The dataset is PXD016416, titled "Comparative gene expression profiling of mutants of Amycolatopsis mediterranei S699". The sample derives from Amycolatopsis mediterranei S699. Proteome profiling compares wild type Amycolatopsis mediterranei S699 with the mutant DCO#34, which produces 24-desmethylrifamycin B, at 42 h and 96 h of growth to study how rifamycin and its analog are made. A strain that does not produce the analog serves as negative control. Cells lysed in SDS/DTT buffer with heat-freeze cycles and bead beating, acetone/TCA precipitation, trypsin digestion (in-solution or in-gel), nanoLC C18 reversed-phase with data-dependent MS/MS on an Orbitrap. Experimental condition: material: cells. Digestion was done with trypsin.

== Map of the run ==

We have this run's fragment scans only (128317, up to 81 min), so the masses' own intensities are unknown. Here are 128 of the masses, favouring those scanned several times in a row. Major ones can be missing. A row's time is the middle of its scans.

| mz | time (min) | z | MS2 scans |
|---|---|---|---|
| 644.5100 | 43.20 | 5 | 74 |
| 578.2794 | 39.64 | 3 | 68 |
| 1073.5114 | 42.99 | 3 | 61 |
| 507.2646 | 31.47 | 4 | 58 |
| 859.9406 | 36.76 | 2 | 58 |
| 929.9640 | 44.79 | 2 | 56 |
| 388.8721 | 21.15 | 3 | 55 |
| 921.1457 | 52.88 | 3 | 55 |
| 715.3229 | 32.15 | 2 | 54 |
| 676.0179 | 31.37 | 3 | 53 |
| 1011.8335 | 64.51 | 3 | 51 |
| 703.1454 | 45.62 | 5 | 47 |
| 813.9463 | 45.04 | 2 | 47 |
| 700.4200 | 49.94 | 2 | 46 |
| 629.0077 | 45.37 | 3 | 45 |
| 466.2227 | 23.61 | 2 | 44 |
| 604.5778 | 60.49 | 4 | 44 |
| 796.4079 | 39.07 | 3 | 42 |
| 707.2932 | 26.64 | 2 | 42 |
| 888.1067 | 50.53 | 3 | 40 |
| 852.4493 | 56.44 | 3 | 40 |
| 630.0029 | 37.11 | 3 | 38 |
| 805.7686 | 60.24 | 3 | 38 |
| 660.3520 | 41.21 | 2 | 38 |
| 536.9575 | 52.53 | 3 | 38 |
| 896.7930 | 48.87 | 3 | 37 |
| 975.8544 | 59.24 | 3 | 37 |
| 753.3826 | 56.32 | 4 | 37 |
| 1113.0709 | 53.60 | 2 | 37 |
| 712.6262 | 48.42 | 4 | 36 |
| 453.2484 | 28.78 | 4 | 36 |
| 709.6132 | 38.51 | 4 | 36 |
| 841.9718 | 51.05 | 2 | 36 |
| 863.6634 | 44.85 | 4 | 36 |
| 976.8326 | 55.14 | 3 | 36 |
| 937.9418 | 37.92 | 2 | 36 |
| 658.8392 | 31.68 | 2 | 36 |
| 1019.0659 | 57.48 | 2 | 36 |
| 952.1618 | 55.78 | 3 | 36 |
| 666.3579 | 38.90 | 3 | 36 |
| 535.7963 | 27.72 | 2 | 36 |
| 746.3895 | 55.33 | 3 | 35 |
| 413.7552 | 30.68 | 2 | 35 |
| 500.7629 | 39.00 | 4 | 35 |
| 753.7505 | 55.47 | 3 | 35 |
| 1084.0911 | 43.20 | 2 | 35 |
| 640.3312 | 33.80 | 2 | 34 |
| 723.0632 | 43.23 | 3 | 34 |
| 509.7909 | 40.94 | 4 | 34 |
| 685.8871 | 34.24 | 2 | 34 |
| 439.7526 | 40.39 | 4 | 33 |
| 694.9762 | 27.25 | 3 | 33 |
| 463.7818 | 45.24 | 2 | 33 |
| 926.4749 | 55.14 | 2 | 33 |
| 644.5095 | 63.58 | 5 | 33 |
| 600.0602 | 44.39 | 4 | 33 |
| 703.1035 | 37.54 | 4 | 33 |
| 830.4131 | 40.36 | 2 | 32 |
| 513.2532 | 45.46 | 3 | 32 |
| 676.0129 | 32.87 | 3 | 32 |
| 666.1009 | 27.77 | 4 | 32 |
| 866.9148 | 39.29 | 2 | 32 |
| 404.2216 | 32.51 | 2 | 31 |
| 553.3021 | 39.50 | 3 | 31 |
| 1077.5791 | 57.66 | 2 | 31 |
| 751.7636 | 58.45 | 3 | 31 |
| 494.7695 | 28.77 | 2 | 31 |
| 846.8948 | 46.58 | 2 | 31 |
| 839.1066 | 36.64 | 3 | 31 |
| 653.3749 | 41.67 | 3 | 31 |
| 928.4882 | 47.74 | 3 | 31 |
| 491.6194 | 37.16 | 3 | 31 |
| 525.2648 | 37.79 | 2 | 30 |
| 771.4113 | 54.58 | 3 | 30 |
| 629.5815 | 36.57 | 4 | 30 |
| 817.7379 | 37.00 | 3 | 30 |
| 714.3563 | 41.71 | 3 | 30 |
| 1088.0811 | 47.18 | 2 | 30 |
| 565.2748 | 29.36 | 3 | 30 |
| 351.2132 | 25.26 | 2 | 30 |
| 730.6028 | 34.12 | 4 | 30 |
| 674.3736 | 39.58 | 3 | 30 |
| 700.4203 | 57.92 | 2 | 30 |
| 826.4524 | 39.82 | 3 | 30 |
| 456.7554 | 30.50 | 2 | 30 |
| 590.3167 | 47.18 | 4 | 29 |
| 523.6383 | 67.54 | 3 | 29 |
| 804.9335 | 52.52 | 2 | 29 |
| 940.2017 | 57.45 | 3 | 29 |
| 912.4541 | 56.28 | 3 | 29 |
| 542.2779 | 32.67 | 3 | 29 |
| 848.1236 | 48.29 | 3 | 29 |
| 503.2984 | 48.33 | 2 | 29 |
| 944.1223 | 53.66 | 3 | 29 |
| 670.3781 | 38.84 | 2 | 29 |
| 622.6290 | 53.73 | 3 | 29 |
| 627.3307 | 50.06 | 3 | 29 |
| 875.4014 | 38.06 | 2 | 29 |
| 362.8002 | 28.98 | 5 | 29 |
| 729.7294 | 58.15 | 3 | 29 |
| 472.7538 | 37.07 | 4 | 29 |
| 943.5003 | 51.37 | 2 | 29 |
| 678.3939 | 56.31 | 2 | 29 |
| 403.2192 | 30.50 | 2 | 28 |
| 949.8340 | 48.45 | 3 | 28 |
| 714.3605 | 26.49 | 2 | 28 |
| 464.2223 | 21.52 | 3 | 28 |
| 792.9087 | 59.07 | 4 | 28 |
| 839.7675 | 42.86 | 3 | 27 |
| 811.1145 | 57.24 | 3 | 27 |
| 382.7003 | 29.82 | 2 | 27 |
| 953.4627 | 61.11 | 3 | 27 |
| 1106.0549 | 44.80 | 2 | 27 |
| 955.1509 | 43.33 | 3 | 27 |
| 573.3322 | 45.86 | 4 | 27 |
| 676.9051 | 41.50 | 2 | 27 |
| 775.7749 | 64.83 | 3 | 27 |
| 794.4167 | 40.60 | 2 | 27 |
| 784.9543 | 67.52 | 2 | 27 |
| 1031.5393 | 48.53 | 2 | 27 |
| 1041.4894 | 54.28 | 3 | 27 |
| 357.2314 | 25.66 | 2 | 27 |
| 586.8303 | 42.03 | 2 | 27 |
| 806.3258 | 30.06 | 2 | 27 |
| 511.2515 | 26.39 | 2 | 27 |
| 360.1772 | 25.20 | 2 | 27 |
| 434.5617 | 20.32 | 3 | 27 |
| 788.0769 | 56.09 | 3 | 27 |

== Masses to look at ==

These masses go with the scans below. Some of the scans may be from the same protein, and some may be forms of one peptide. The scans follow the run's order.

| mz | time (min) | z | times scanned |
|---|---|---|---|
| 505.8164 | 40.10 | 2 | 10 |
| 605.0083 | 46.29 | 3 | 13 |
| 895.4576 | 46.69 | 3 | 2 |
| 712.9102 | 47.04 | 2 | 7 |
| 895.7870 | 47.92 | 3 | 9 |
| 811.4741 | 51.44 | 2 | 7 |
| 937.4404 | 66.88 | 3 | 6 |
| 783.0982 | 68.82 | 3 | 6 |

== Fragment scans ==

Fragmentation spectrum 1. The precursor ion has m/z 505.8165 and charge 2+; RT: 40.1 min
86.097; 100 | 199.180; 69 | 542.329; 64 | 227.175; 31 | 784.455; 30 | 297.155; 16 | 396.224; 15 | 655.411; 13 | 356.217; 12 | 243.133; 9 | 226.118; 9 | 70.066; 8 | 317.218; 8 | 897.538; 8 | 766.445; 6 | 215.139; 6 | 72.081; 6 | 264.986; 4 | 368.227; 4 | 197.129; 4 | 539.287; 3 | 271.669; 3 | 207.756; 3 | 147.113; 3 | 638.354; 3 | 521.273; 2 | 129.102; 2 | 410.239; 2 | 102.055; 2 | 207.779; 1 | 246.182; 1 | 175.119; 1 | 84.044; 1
Assigned peaks: 147.113 (y1 +K), 246.182 (y2 +V), 317.218 (y3 +A), 542.329 (y5 +PQ), 271.669 (y5²⁺), 655.411 (y6 +I), 784.455 (y7 +E), 897.538 (y8 +L), 227.175 (b2 +LL), 356.217 (b3 +E), 129.102 (y1-H2O), 766.445 (y7-H2O), 199.180 (a2), 215.139 (internal LE-CO), 226.118 (internal PQ), 243.133 (internal LE), 297.155 (internal PQA), 396.224 (internal PQAV), 410.239 (internal IPQA), 70.066 (Imm-P), 72.081 (Imm-V), 84.044 (Imm-E-H2O), 86.097 (Imm-L/I), 102.055 (Imm-E)
Sequence: LLEIPQAVK (0.99)
From: Malate dehydrogenase (mdh, A0A9R0NYX6)

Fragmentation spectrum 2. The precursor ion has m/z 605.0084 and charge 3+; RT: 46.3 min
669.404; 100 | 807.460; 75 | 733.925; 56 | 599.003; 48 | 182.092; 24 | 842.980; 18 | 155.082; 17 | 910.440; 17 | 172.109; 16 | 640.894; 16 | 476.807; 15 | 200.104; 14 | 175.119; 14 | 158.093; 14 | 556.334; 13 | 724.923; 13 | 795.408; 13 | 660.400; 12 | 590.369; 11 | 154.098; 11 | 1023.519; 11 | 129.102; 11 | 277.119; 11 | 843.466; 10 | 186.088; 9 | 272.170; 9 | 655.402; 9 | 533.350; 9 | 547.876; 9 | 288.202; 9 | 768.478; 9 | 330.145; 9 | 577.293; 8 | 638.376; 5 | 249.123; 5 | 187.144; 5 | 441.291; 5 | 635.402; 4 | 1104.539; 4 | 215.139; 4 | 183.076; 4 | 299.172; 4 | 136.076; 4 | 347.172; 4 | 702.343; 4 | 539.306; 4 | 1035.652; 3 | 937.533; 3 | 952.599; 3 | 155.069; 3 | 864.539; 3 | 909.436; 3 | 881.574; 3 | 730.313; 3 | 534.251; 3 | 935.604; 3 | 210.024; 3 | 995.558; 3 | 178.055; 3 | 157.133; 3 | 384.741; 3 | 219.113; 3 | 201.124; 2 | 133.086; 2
Assigned peaks: 175.119 (y1 +R), 272.170 (y2 +P), 556.334 (y5 +GAR), 655.402 (y6 +V), 768.478 (y7 +L), 384.741 (y7²⁺), 881.574 (y8 +L), 441.291 (y8²⁺), 952.599 (y9 +A), 476.807 (y9²⁺), 533.350 (y10²⁺ +I), 590.369 (y11²⁺ +N), 640.894 (y12²⁺ +T), 669.404 (y13²⁺ +G), 733.925 (y14²⁺ +E), 807.460 (y15²⁺ +F), 842.980 (y16²⁺ +A), 200.104 (b2 +QA), 347.172 (b3 +F), 158.093 (y1-NH3), 539.306 (y5-NH3), 638.376 (y6-NH3), 864.539 (y8-NH3), 660.400 (y13-H2O²⁺), 724.923 (y14-H2O²⁺), 182.092 (b2-H2O), 183.076 (b2-NH3), 330.145 (b3-NH3), 730.313 (b7-H2O), 172.109 (a2), 599.003 (precursor-H2O³⁺), 219.113 (internal AF), 249.123 (internal FE-CO), 277.119 (internal FE), 299.172 (internal NIA)
Sequence: QAFEGTNIALLVGARPR (0.99)
From: Malate dehydrogenase (mdh, A0A9R0NYX6)

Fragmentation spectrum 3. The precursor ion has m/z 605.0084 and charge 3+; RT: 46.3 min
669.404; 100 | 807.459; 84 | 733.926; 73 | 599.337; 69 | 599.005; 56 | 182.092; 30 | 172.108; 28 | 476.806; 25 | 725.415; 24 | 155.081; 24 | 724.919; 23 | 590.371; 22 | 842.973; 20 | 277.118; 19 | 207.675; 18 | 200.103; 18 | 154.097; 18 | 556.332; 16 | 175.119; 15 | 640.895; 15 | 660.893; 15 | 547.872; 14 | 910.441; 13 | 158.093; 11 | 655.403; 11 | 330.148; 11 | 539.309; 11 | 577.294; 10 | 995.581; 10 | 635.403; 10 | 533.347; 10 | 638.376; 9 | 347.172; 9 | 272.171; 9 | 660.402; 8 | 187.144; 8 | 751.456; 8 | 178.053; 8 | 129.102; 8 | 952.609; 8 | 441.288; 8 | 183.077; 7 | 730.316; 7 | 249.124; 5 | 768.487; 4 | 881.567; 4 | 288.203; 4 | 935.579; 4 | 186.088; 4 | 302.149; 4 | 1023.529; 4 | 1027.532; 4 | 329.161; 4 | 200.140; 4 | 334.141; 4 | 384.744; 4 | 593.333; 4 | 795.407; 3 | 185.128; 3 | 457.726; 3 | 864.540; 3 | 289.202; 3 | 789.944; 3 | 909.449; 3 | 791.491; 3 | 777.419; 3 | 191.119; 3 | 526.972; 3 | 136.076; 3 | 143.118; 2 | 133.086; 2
The same precursor as scan 2 and at about the same time. Shared peaks include that scan's y9²⁺, y10²⁺, y11²⁺, y12²⁺, y13²⁺, y14²⁺, y15²⁺ and y16²⁺.
Assigned peaks: 175.119 (y1 +R), 272.171 (y2 +P), 556.332 (y5 +GAR), 655.403 (y6 +V), 768.487 (y7 +L), 384.744 (y7²⁺), 881.567 (y8 +L), 441.288 (y8²⁺), 952.609 (y9 +A), 476.806 (y9²⁺), 533.347 (y10²⁺ +I), 590.371 (y11²⁺ +N), 640.895 (y12²⁺ +T), 669.404 (y13²⁺ +G), 733.926 (y14²⁺ +E), 807.459 (y15²⁺ +F), 842.973 (y16²⁺ +A), 200.103 (b2 +QA), 347.172 (b3 +F), 158.093 (y1-NH3), 539.309 (y5-NH3), 638.376 (y6-NH3), 751.456 (y7-NH3), 864.540 (y8-NH3), 935.579 (y9-NH3), 660.402 (y13-H2O²⁺), 660.893 (y13-NH3²⁺), 724.919 (y14-H2O²⁺), 725.415 (y14-NH3²⁺), 182.092 (b2-H2O), 183.077 (b2-NH3), 329.161 (b3-H2O), 330.148 (b3-NH3), 730.316 (b7-H2O), 1027.532 (b10-H2O), 172.108 (a2), 599.005 (precursor-H2O³⁺), 599.337 (precursor-NH3³⁺), 185.128 (internal IA), 249.124 (internal FE-CO), 277.118 (internal FE), 334.141 (internal FEG)
Sequence: QAFEGTNIALLVGARPR (0.99)
From: Malate dehydrogenase (mdh, A0A9R0NYX6)

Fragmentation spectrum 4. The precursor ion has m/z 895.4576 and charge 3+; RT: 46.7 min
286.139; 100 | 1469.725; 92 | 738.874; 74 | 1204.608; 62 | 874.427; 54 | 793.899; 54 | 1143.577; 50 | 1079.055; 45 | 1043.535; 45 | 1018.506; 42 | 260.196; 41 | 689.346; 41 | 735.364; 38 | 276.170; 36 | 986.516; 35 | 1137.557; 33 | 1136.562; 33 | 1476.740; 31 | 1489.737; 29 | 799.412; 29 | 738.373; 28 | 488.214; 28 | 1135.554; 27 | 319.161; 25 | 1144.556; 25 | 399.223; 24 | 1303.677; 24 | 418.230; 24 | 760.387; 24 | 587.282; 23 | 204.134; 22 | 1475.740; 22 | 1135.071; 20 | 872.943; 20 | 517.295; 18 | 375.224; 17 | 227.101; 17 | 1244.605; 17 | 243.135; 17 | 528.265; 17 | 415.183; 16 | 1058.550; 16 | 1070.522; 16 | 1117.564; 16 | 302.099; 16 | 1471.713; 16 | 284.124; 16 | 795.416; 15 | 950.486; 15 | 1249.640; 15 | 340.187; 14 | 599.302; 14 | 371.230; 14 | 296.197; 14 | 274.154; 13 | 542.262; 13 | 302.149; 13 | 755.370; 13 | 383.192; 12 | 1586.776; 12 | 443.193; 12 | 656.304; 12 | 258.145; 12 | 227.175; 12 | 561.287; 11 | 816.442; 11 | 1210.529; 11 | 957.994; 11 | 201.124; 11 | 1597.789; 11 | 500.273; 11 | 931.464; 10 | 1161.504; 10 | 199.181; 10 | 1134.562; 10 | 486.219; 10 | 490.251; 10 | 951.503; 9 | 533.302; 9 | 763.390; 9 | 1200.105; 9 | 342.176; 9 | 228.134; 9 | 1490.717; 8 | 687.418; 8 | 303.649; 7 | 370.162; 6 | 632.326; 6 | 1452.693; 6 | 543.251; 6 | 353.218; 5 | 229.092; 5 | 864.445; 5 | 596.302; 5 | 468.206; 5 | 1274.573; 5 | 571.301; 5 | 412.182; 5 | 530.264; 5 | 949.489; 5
Assigned peaks: 260.196 (y2 +IK), 375.224 (y3 +D), 490.251 (y4 +D), 561.287 (y5 +A), 632.326 (y6 +A), 689.346 (y7 +G), 760.387 (y8 +A), 874.427 (y9 +N), 1058.550 (y11 +AI), 1244.605 (y13 +GE), 1469.725 (y15 +PQ), 735.364 (y15²⁺), 799.412 (y16²⁺ +K), 872.943 (y17²⁺ +F), 957.994 (y19²⁺ +GI), 986.516 (y20²⁺ +G), 1043.535 (y21²⁺ +N), 1079.055 (y22²⁺ +A), 1143.577 (y23²⁺ +E), 1200.105 (y24²⁺ +L), 286.139 (b3 +GDL), 399.223 (b4 +L), 528.265 (b5 +E), 599.302 (b6 +A), 1452.693 (y15-NH3), 864.445 (y17-NH3²⁺), 949.489 (y19-NH3²⁺), 1134.562 (y23-H2O²⁺), 1135.071 (y23-NH3²⁺), 1070.522 (b11-NH3), 1018.506 (b21-NH3²⁺), 258.145 (a3), 371.230 (a4), 500.273 (a5), 199.181 (internal LL-CO), 227.175 (internal LL), 228.134 (internal IN), 229.092 (internal NGG), 243.135 (internal LE), 276.170 (internal FK), 302.099 (internal ADD), 342.176 (internal NGGI), 412.182 (internal PQGE), 415.183 (internal ADDI), 596.302 (internal PQGEAI)
Sequence: GDLLEANGGIFKPQGEAINAGAADDIK (0.99)
From: Malate dehydrogenase (mdh, A0A9R0NYX6)

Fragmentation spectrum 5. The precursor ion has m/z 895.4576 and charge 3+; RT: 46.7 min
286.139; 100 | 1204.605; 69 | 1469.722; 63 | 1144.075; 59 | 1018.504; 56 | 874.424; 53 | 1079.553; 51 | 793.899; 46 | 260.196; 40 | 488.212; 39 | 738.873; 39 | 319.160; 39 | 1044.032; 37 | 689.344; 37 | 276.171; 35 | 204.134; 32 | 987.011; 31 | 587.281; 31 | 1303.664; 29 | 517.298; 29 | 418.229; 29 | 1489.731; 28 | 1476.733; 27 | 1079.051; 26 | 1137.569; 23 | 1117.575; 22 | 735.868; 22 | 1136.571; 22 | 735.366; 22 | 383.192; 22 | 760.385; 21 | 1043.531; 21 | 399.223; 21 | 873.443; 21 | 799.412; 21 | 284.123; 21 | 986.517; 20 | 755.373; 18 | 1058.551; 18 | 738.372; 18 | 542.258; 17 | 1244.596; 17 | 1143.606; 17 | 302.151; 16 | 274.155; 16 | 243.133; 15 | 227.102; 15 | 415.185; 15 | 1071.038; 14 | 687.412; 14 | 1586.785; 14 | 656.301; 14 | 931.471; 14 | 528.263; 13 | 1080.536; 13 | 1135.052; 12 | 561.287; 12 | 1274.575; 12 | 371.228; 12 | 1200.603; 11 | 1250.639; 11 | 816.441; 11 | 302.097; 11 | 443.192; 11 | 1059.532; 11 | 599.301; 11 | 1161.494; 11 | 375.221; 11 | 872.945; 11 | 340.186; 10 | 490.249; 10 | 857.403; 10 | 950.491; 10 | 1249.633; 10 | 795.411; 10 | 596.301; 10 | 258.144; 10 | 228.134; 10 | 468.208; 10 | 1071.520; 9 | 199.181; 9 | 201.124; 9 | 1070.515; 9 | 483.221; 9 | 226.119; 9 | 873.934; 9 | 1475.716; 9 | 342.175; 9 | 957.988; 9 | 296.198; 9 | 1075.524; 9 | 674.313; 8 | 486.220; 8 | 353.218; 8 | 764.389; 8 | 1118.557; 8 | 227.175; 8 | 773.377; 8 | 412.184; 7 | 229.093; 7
The same precursor as scan 4 and at about the same time. Recurring here: scan 4's y15, y15²⁺, y16²⁺, y17²⁺, y19²⁺, y20²⁺, y21²⁺ and y22²⁺.
Assigned peaks: 260.196 (y2 +IK), 375.221 (y3 +D), 490.249 (y4 +D), 561.287 (y5 +A), 689.344 (y7 +GA), 760.385 (y8 +A), 874.424 (y9 +N), 1058.551 (y11 +AI), 1244.596 (y13 +GE), 1469.722 (y15 +PQ), 735.366 (y15²⁺), 799.412 (y16²⁺ +K), 872.945 (y17²⁺ +F), 957.988 (y19²⁺ +GI), 986.517 (y20²⁺ +G), 1043.531 (y21²⁺ +N), 1079.051 (y22²⁺ +A), 286.139 (b3 +GDL), 399.223 (b4 +L), 528.263 (b5 +E), 599.301 (b6 +A), 857.403 (y9-NH3), 1135.052 (y23-NH3²⁺), 1070.515 (b11-NH3), 1018.504 (b21-NH3²⁺), 258.144 (a3), 371.228 (a4), 228.134 (internal GGI), 229.093 (internal NGG), 302.097 (internal ADD), 342.175 (internal NGGI), 412.184 (internal PQGE), 415.185 (internal ADDI), 483.221 (internal PQGEA), 596.301 (internal PQGEAI), 735.868 (y15²⁺ iso1), 873.443 (y17²⁺ iso1), 987.011 (y20²⁺ iso1), 1044.032 (y21²⁺ iso1), 1071.520 (b11-NH3 iso1), 1079.553 (y22²⁺ iso1)
Sequence: GDLLEANGGIFKPQGEAINAGAADDIK (0.99)
From: Malate dehydrogenase (mdh, A0A9R0NYX6)

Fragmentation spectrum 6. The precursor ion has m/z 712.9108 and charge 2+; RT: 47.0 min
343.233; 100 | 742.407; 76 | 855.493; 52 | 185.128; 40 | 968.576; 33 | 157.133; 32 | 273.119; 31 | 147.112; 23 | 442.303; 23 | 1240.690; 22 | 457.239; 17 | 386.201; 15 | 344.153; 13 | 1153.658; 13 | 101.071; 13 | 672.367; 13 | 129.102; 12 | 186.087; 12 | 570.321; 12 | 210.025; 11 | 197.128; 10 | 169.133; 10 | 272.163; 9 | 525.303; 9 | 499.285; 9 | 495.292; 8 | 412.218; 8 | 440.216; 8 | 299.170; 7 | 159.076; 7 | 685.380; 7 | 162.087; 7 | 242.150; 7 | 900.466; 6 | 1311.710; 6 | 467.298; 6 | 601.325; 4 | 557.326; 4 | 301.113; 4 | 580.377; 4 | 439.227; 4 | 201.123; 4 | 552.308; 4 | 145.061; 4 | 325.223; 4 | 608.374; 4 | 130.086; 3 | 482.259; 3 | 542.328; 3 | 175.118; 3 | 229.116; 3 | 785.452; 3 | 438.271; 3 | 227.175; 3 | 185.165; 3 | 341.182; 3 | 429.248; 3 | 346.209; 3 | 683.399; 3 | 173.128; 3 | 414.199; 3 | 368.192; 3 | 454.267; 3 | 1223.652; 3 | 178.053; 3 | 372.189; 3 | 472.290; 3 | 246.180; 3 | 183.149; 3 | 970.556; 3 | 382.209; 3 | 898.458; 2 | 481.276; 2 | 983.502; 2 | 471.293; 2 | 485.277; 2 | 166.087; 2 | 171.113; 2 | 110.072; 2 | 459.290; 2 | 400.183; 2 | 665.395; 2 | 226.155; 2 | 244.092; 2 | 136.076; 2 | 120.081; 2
Assigned peaks: 147.112 (y1 +K), 246.180 (y2 +V), 343.233 (y3 +P), 442.303 (y4 +V), 557.326 (y5 +D), 685.380 (y6 +Q), 742.407 (y7 +G), 855.493 (y8 +L), 968.576 (y9 +L), 1153.658 (y11 +GQ), 1240.690 (y12 +S), 1311.710 (y13 +A), 185.128 (b2 +IA), 272.163 (b3 +S), 457.239 (b5 +GQ), 570.321 (b6 +L), 683.399 (b7 +L), 983.502 (b10 +GQD), 129.102 (y1-H2O), 130.086 (y1-NH3), 325.223 (y3-H2O), 1223.652 (y12-NH3), 439.227 (b5-H2O), 440.216 (b5-NH3), 552.308 (b6-H2O), 665.395 (b7-H2O), 157.133 (a2), 542.328 (a6), 145.061 (internal SG), 159.076 (internal AS), 169.133 (internal VP-CO), 171.113 (internal LG), 186.087 (internal GQ), 197.128 (internal VP), 227.175 (internal LL), 242.150 (internal QL), 244.092 (internal QD), 273.119 (internal SGQ), 299.170 (internal GQL), 301.113 (internal GQD), 344.153 (internal ASGQ), 386.201 (internal SGQL), 400.183 (internal GQDV), 414.199 (internal LGQD), 101.071 (Imm-Q)
Sequence: IASGQLLGQDVPVK (0.99)
From: Malate dehydrogenase (mdh, A0A9R0NYX6)

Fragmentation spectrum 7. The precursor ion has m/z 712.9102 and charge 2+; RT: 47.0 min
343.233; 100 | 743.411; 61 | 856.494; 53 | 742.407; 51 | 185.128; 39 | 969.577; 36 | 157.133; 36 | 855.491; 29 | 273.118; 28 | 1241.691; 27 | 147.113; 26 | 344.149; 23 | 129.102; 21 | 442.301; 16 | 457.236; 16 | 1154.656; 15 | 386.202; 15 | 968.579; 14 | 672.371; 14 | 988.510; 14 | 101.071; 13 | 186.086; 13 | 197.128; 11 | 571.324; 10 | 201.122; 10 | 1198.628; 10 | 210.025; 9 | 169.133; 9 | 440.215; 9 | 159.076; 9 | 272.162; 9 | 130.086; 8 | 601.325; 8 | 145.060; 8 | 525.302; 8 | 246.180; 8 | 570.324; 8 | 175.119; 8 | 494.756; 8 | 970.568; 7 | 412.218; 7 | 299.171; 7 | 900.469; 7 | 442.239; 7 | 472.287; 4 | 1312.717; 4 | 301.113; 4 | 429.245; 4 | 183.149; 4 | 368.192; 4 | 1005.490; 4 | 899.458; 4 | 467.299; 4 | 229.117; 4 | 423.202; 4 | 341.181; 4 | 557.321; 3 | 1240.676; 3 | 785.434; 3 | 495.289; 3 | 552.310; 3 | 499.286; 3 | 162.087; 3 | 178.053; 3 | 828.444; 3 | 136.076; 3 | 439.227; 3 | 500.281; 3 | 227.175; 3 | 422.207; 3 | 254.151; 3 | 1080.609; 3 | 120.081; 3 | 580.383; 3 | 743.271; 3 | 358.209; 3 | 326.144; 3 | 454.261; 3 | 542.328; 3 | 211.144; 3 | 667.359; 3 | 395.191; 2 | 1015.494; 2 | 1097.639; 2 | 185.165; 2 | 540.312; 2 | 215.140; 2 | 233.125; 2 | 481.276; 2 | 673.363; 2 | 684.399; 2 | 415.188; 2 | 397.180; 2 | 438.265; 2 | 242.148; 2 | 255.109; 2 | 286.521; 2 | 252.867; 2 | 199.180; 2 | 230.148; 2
Same precursor as scan 6 and at about the same time. The peaks in common include scan 6's y1, y2, y3, y4, y7, y8, y9 and y12.
Assigned peaks: 147.113 (y1 +K), 246.180 (y2 +V), 343.233 (y3 +P), 442.301 (y4 +V), 742.407 (y7 +GQD), 855.491 (y8 +L), 968.579 (y9 +L), 1240.676 (y12 +SGQ), 185.128 (b2 +IA), 272.162 (b3 +S), 457.236 (b5 +GQ), 570.324 (b6 +L), 129.102 (y1-H2O), 130.086 (y1-NH3), 254.151 (b3-H2O), 439.227 (b5-H2O), 440.215 (b5-NH3), 552.310 (b6-H2O), 157.133 (a2), 429.245 (a5), 542.328 (a6), 255.109 (internal SGQ-H2O), 273.118 (internal SGQ), 299.171 (internal GQL), 301.113 (internal GQD), 386.202 (internal SGQL), 101.071 (Imm-Q)
Sequence: IASGQLLGQDVPVK (0.99)
From: Malate dehydrogenase (mdh, A0A9R0NYX6)

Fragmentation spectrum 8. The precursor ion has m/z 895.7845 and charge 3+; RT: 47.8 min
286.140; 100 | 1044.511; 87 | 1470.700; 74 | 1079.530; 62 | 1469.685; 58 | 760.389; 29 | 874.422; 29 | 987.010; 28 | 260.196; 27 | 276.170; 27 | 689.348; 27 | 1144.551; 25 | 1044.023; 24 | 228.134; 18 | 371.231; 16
Relative to scan 4, this peptide measures about 0.98 Da heavier. The peaks in common include scan 4's b3, y2, y7, y8 and y9. Shifted by that mass, divided by the ion's charge: that scan's y15 to 1470.700, y20²⁺ to 987.010, y21²⁺ to 1044.023, y22²⁺ to 1079.530.
Assigned peaks: 260.196 (y2 +IK), 689.348 (y7), 760.389 (y8 +A), 874.422 (y9 +N), 1470.700 (y15), 987.010 (y20²⁺), 1044.023 (y21²⁺ +N), 1079.530 (y22²⁺ +A), 286.140 (b3 +GDL), 228.134 (internal IN), 276.170 (internal FK)
Sequence: GDLLEANGGIFKPQ[Deamidated]GEAINAGAADDIK (0.65); alternatively GDLLEAN[Deamidated]GGIFKPQGEAINAGAADDIK (0.10); alternatively GDLLEANGGIFKPQGEAIN[Deamidated]AGAADDIK (0.05)
The fragments leave the site open.
From: Malate dehydrogenase (mdh, A0A9R0NYX6)

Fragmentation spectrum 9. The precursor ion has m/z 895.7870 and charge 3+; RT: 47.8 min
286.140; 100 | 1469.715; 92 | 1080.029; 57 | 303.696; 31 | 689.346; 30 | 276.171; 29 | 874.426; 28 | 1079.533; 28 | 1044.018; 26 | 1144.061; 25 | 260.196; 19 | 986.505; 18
Against scan 4, the neutral mass is about 0.99 Da heavier. Shared peaks include scan 4's b3, y2, y7, y9, y15 and y20²⁺. Shifted by that mass, divided by the ion's charge: scan 4's y21²⁺ to 1044.018, y22²⁺ to 1079.533, y23²⁺ to 1144.061.
Assigned peaks: 260.196 (y2 +IK), 689.346 (y7), 874.426 (y9 +NA), 1469.715 (y15), 986.505 (y20²⁺), 1044.018 (y21²⁺ +N[Deamidated]), 1079.533 (y22²⁺ +A), 1144.061 (y23²⁺ +E), 286.140 (b3 +GDL), 276.171 (internal FK), 1080.029 (y22²⁺ iso1)
Sequence: GDLLEAN[Deamidated]GGIFKPQGEAINAGAADDIK (0.90)
From: Malate dehydrogenase (mdh, A0A9R0NYX6)

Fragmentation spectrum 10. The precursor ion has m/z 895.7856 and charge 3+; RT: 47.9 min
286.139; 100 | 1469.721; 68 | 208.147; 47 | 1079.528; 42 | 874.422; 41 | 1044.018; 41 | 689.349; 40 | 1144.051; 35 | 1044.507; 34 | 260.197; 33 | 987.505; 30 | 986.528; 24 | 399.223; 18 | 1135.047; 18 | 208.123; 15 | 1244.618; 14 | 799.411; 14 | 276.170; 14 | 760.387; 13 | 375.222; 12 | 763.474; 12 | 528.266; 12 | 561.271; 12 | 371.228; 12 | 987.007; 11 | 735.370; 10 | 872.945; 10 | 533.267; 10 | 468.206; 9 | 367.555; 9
Same precursor as scan 9 and at about the same time. Shared peaks include that scan's y2, y7, y9, y15, y20²⁺, y21²⁺, y22²⁺ and y23²⁺.
Assigned peaks: 260.197 (y2 +IK), 375.222 (y3 +D), 689.349 (y7), 760.387 (y8 +A), 874.422 (y9 +N), 987.505 (y10 +I), 1244.618 (y13 +GEA), 1469.721 (y15 +PQ), 735.370 (y15²⁺), 799.411 (y16²⁺ +K), 872.945 (y17²⁺ +F), 986.528 (y20²⁺ +GGI), 1044.018 (y21²⁺ +N[Deamidated]), 1079.528 (y22²⁺ +A), 1144.051 (y23²⁺ +E), 286.139 (b3 +GDL), 399.223 (b4 +L), 528.266 (b5 +E), 1135.047 (y23-H2O²⁺), 371.228 (a4), 276.170 (internal FK)
Sequence: GDLLEAN[Deamidated]GGIFKPQGEAINAGAADDIK (0.80)
From: Malate dehydrogenase (mdh, A0A9R0NYX6), if the peptide is right

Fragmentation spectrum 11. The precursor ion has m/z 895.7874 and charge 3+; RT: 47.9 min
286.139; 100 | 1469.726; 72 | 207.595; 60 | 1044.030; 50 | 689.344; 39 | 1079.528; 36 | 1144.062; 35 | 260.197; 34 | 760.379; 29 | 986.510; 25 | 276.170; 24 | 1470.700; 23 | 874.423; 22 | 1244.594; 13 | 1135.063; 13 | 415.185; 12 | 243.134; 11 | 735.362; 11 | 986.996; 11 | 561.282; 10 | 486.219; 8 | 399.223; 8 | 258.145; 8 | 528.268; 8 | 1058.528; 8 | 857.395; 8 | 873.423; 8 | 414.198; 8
The same precursor as scan 9 and at about the same time. Shared peaks include scan 9's y2, y7, y9, y15, y20²⁺, y21²⁺, y22²⁺ and y23²⁺.
Assigned peaks: 260.197 (y2 +IK), 561.282 (y5 +ADD), 689.344 (y7 +GA), 760.379 (y8 +A), 874.423 (y9 +N), 1058.528 (y11 +AI), 1244.594 (y13 +GE), 1469.726 (y15 +PQ), 735.362 (y15²⁺), 986.510 (y20²⁺), 1044.030 (y21²⁺ +N[Deamidated]), 1079.528 (y22²⁺ +A), 1144.062 (y23²⁺ +E), 286.139 (b3 +GDL), 399.223 (b4 +L), 528.268 (b5 +E), 857.395 (y9-NH3), 1135.063 (y23-H2O²⁺), 258.145 (a3), 243.134 (internal LE), 276.170 (internal FK)
Sequence: GDLLEAN[Deamidated]GGIFKPQGEAINAGAADDIK (0.98)
From: Malate dehydrogenase (mdh, A0A9R0NYX6)

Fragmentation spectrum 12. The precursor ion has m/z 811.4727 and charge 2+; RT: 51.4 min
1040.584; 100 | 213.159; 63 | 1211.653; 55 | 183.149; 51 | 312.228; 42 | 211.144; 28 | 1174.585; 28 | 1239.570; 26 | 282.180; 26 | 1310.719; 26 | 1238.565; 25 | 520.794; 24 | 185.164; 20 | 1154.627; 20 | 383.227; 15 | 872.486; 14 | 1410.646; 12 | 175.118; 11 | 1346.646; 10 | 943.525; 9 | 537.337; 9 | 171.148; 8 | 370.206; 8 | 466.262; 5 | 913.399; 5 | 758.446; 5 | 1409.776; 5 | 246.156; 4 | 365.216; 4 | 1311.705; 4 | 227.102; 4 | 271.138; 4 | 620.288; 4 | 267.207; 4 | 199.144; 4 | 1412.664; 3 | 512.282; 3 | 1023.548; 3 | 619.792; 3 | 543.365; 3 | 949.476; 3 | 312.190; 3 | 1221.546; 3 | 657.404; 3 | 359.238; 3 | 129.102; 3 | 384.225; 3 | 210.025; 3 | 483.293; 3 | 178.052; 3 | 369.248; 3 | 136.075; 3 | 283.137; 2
Assigned peaks: 175.118 (y1 +R), 246.156 (y2 +A), 359.238 (y3 +I), 543.365 (y5 +AL), 657.404 (y6 +N), 758.446 (y7 +T), 872.486 (y8 +N), 943.525 (y9 +A), 1040.584 (y10 +P), 520.794 (y10²⁺), 1154.627 (y11 +N), 1211.653 (y12 +G), 1310.719 (y13 +V), 1409.776 (y14 +V), 213.159 (b2 +VL), 312.228 (b3 +V), 1023.548 (y10-NH3), 512.282 (y10-NH3²⁺), 185.164 (a2), 171.148 (internal VV-CO), 199.144 (internal VV), 271.138 (internal VGN), 283.137 (internal NPA), 369.248 (internal LVVG), 370.206 (internal VVGN)
Sequence: VLVVGNPANTNALIAR (0.99)
From: Malate dehydrogenase (mdh, A0A9R0NYX6)

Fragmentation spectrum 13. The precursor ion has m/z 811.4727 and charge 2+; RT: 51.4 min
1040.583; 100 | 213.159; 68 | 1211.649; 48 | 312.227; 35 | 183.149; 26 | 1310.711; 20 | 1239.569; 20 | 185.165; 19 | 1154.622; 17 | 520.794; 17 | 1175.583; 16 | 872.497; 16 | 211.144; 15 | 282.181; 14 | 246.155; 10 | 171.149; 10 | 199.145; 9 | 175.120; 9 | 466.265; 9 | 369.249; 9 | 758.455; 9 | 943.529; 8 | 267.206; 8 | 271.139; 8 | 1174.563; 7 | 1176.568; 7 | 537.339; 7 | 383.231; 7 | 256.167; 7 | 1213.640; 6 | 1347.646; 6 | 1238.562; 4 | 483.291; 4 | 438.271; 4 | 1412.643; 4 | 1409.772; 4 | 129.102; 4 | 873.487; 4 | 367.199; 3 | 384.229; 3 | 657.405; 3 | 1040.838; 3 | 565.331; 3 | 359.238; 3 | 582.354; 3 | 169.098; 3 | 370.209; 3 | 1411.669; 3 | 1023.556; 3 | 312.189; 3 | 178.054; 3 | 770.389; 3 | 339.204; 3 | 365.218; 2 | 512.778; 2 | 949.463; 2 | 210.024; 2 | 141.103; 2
The same precursor as scan 12 and at about the same time. Recurring here: scan 12's y8, y9, y10, y10²⁺, y11, y12, y13 and y14.
Assigned peaks: 175.120 (y1 +R), 246.155 (y2 +A), 359.238 (y3 +I), 657.405 (y6 +NAL), 758.455 (y7 +T), 872.497 (y8 +N), 943.529 (y9 +A), 1040.583 (y10 +P), 520.794 (y10²⁺), 1154.622 (y11 +N), 1211.649 (y12 +G), 1310.711 (y13 +V), 1409.772 (y14 +V), 213.159 (b2 +VL), 312.227 (b3 +V), 582.354 (b6 +VGN), 1023.556 (y10-NH3), 565.331 (b6-NH3), 185.165 (a2), 141.103 (internal PA-CO), 169.098 (internal PA), 171.149 (internal VV-CO), 199.145 (internal VV), 256.167 (internal VVG), 271.139 (internal VGN), 369.249 (internal LVVG), 370.209 (internal VVGN)
Sequence: VLVVGNPANTNALIAR (0.99)
From: Malate dehydrogenase (mdh, A0A9R0NYX6)

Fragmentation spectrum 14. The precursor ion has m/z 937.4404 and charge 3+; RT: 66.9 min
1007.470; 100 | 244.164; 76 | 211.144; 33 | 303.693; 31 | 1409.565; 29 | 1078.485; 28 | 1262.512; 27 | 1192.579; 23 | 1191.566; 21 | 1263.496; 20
Assigned peaks: 244.164 (y2 +PK), 1007.470 (y9), 1078.485 (y10 +A), 1191.566 (y11 +L), 1262.512 (b13), 1409.565 (b14 +F), 211.144 (internal PL), 1192.579 (y11 iso1)
Sequence: AAEGTAM[Oxidation]ELEDGAFPLLAGTDIFDDPK (0.60)
From: Malate dehydrogenase (mdh, A0A9R0NYX6), if the peptide is right

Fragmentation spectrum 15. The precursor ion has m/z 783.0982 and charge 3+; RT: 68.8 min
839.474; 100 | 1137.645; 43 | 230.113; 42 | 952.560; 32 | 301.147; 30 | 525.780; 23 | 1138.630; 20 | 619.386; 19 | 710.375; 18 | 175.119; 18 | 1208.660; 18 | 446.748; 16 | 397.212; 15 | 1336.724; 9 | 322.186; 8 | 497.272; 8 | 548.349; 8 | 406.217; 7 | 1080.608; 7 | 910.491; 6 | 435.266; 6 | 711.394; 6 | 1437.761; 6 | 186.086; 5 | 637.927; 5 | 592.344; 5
Assigned peaks: 175.119 (y1 +R), 322.186 (y2 +F), 435.266 (y3 +L), 548.349 (y4 +L), 619.386 (y5 +A), 839.474 (y7 +GY), 952.560 (y8 +I), 1080.608 (y9 +Q), 1137.645 (y10 +G), 1208.660 (y11 +A), 1336.724 (y13 +GA), 1437.761 (y14 +T), 230.113 (b2 +TQ), 301.147 (b3 +A), 497.272 (b5 +PV), 710.375 (b7 +NV), 910.491 (b9 +TV), 186.086 (internal GQ)
Sequence: TQAPVNVTVTGAAGQIGYALLFR (0.99)
From: Malate dehydrogenase (mdh, A0A9R0NYX6)

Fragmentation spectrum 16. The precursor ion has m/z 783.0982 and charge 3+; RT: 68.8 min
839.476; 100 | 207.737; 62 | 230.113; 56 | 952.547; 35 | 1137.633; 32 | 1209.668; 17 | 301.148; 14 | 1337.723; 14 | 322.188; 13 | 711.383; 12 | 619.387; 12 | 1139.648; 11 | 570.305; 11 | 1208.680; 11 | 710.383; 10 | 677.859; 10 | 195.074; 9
Same precursor as scan 15 and at about the same time. Recurring here: that scan's b3, b7, y2, y5, y7, y8, y10 and y11.
Assigned peaks: 322.188 (y2 +FR), 619.387 (y5 +ALL), 839.476 (y7 +GY), 952.547 (y8 +I), 1137.633 (y10 +GQ), 1208.680 (y11 +A), 230.113 (b2 +TQ), 301.148 (b3 +A), 710.383 (b7)
Sequence: TQAPVNVTVTGAAGQIGYALLFR (0.90)
From: Malate dehydrogenase (mdh, A0A9R0NYX6)

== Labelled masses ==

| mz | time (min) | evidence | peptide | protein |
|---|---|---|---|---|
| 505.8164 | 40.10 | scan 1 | LLEIPQAVK | mdh |
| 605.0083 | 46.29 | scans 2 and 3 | QAFEGTNIALLVGARPR | mdh |
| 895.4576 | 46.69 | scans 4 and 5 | GDLLEANGGIFKPQGEAINAGAADDIK | mdh |
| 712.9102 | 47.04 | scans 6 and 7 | IASGQLLGQDVPVK | mdh |
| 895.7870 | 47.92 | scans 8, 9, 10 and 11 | GDLLEAN[Deamidated]GGIFKPQGEAINAGAADDIK | mdh |
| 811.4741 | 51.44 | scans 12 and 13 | VLVVGNPANTNALIAR | mdh |
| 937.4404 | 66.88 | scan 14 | AAEGTAM[Oxidation]ELEDGAFPLLAGTDIFDDPK (uncertain) | mdh, if the peptide is right |
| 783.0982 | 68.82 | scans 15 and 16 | TQAPVNVTVTGAAGQIGYALLFR | mdh |

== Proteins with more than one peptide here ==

- Scans 1, 2, 3, 4, 5, 6, 7, 8, 9, 11, 12, 13, 15 and 16: 6 peptides of Malate dehydrogenase (mdh, A0A9R0NYX6). These scans cover residues 2-38, 41-49, 77-93 and 100-142 of its 328 residues. Scans 10 and 14 may belong here too.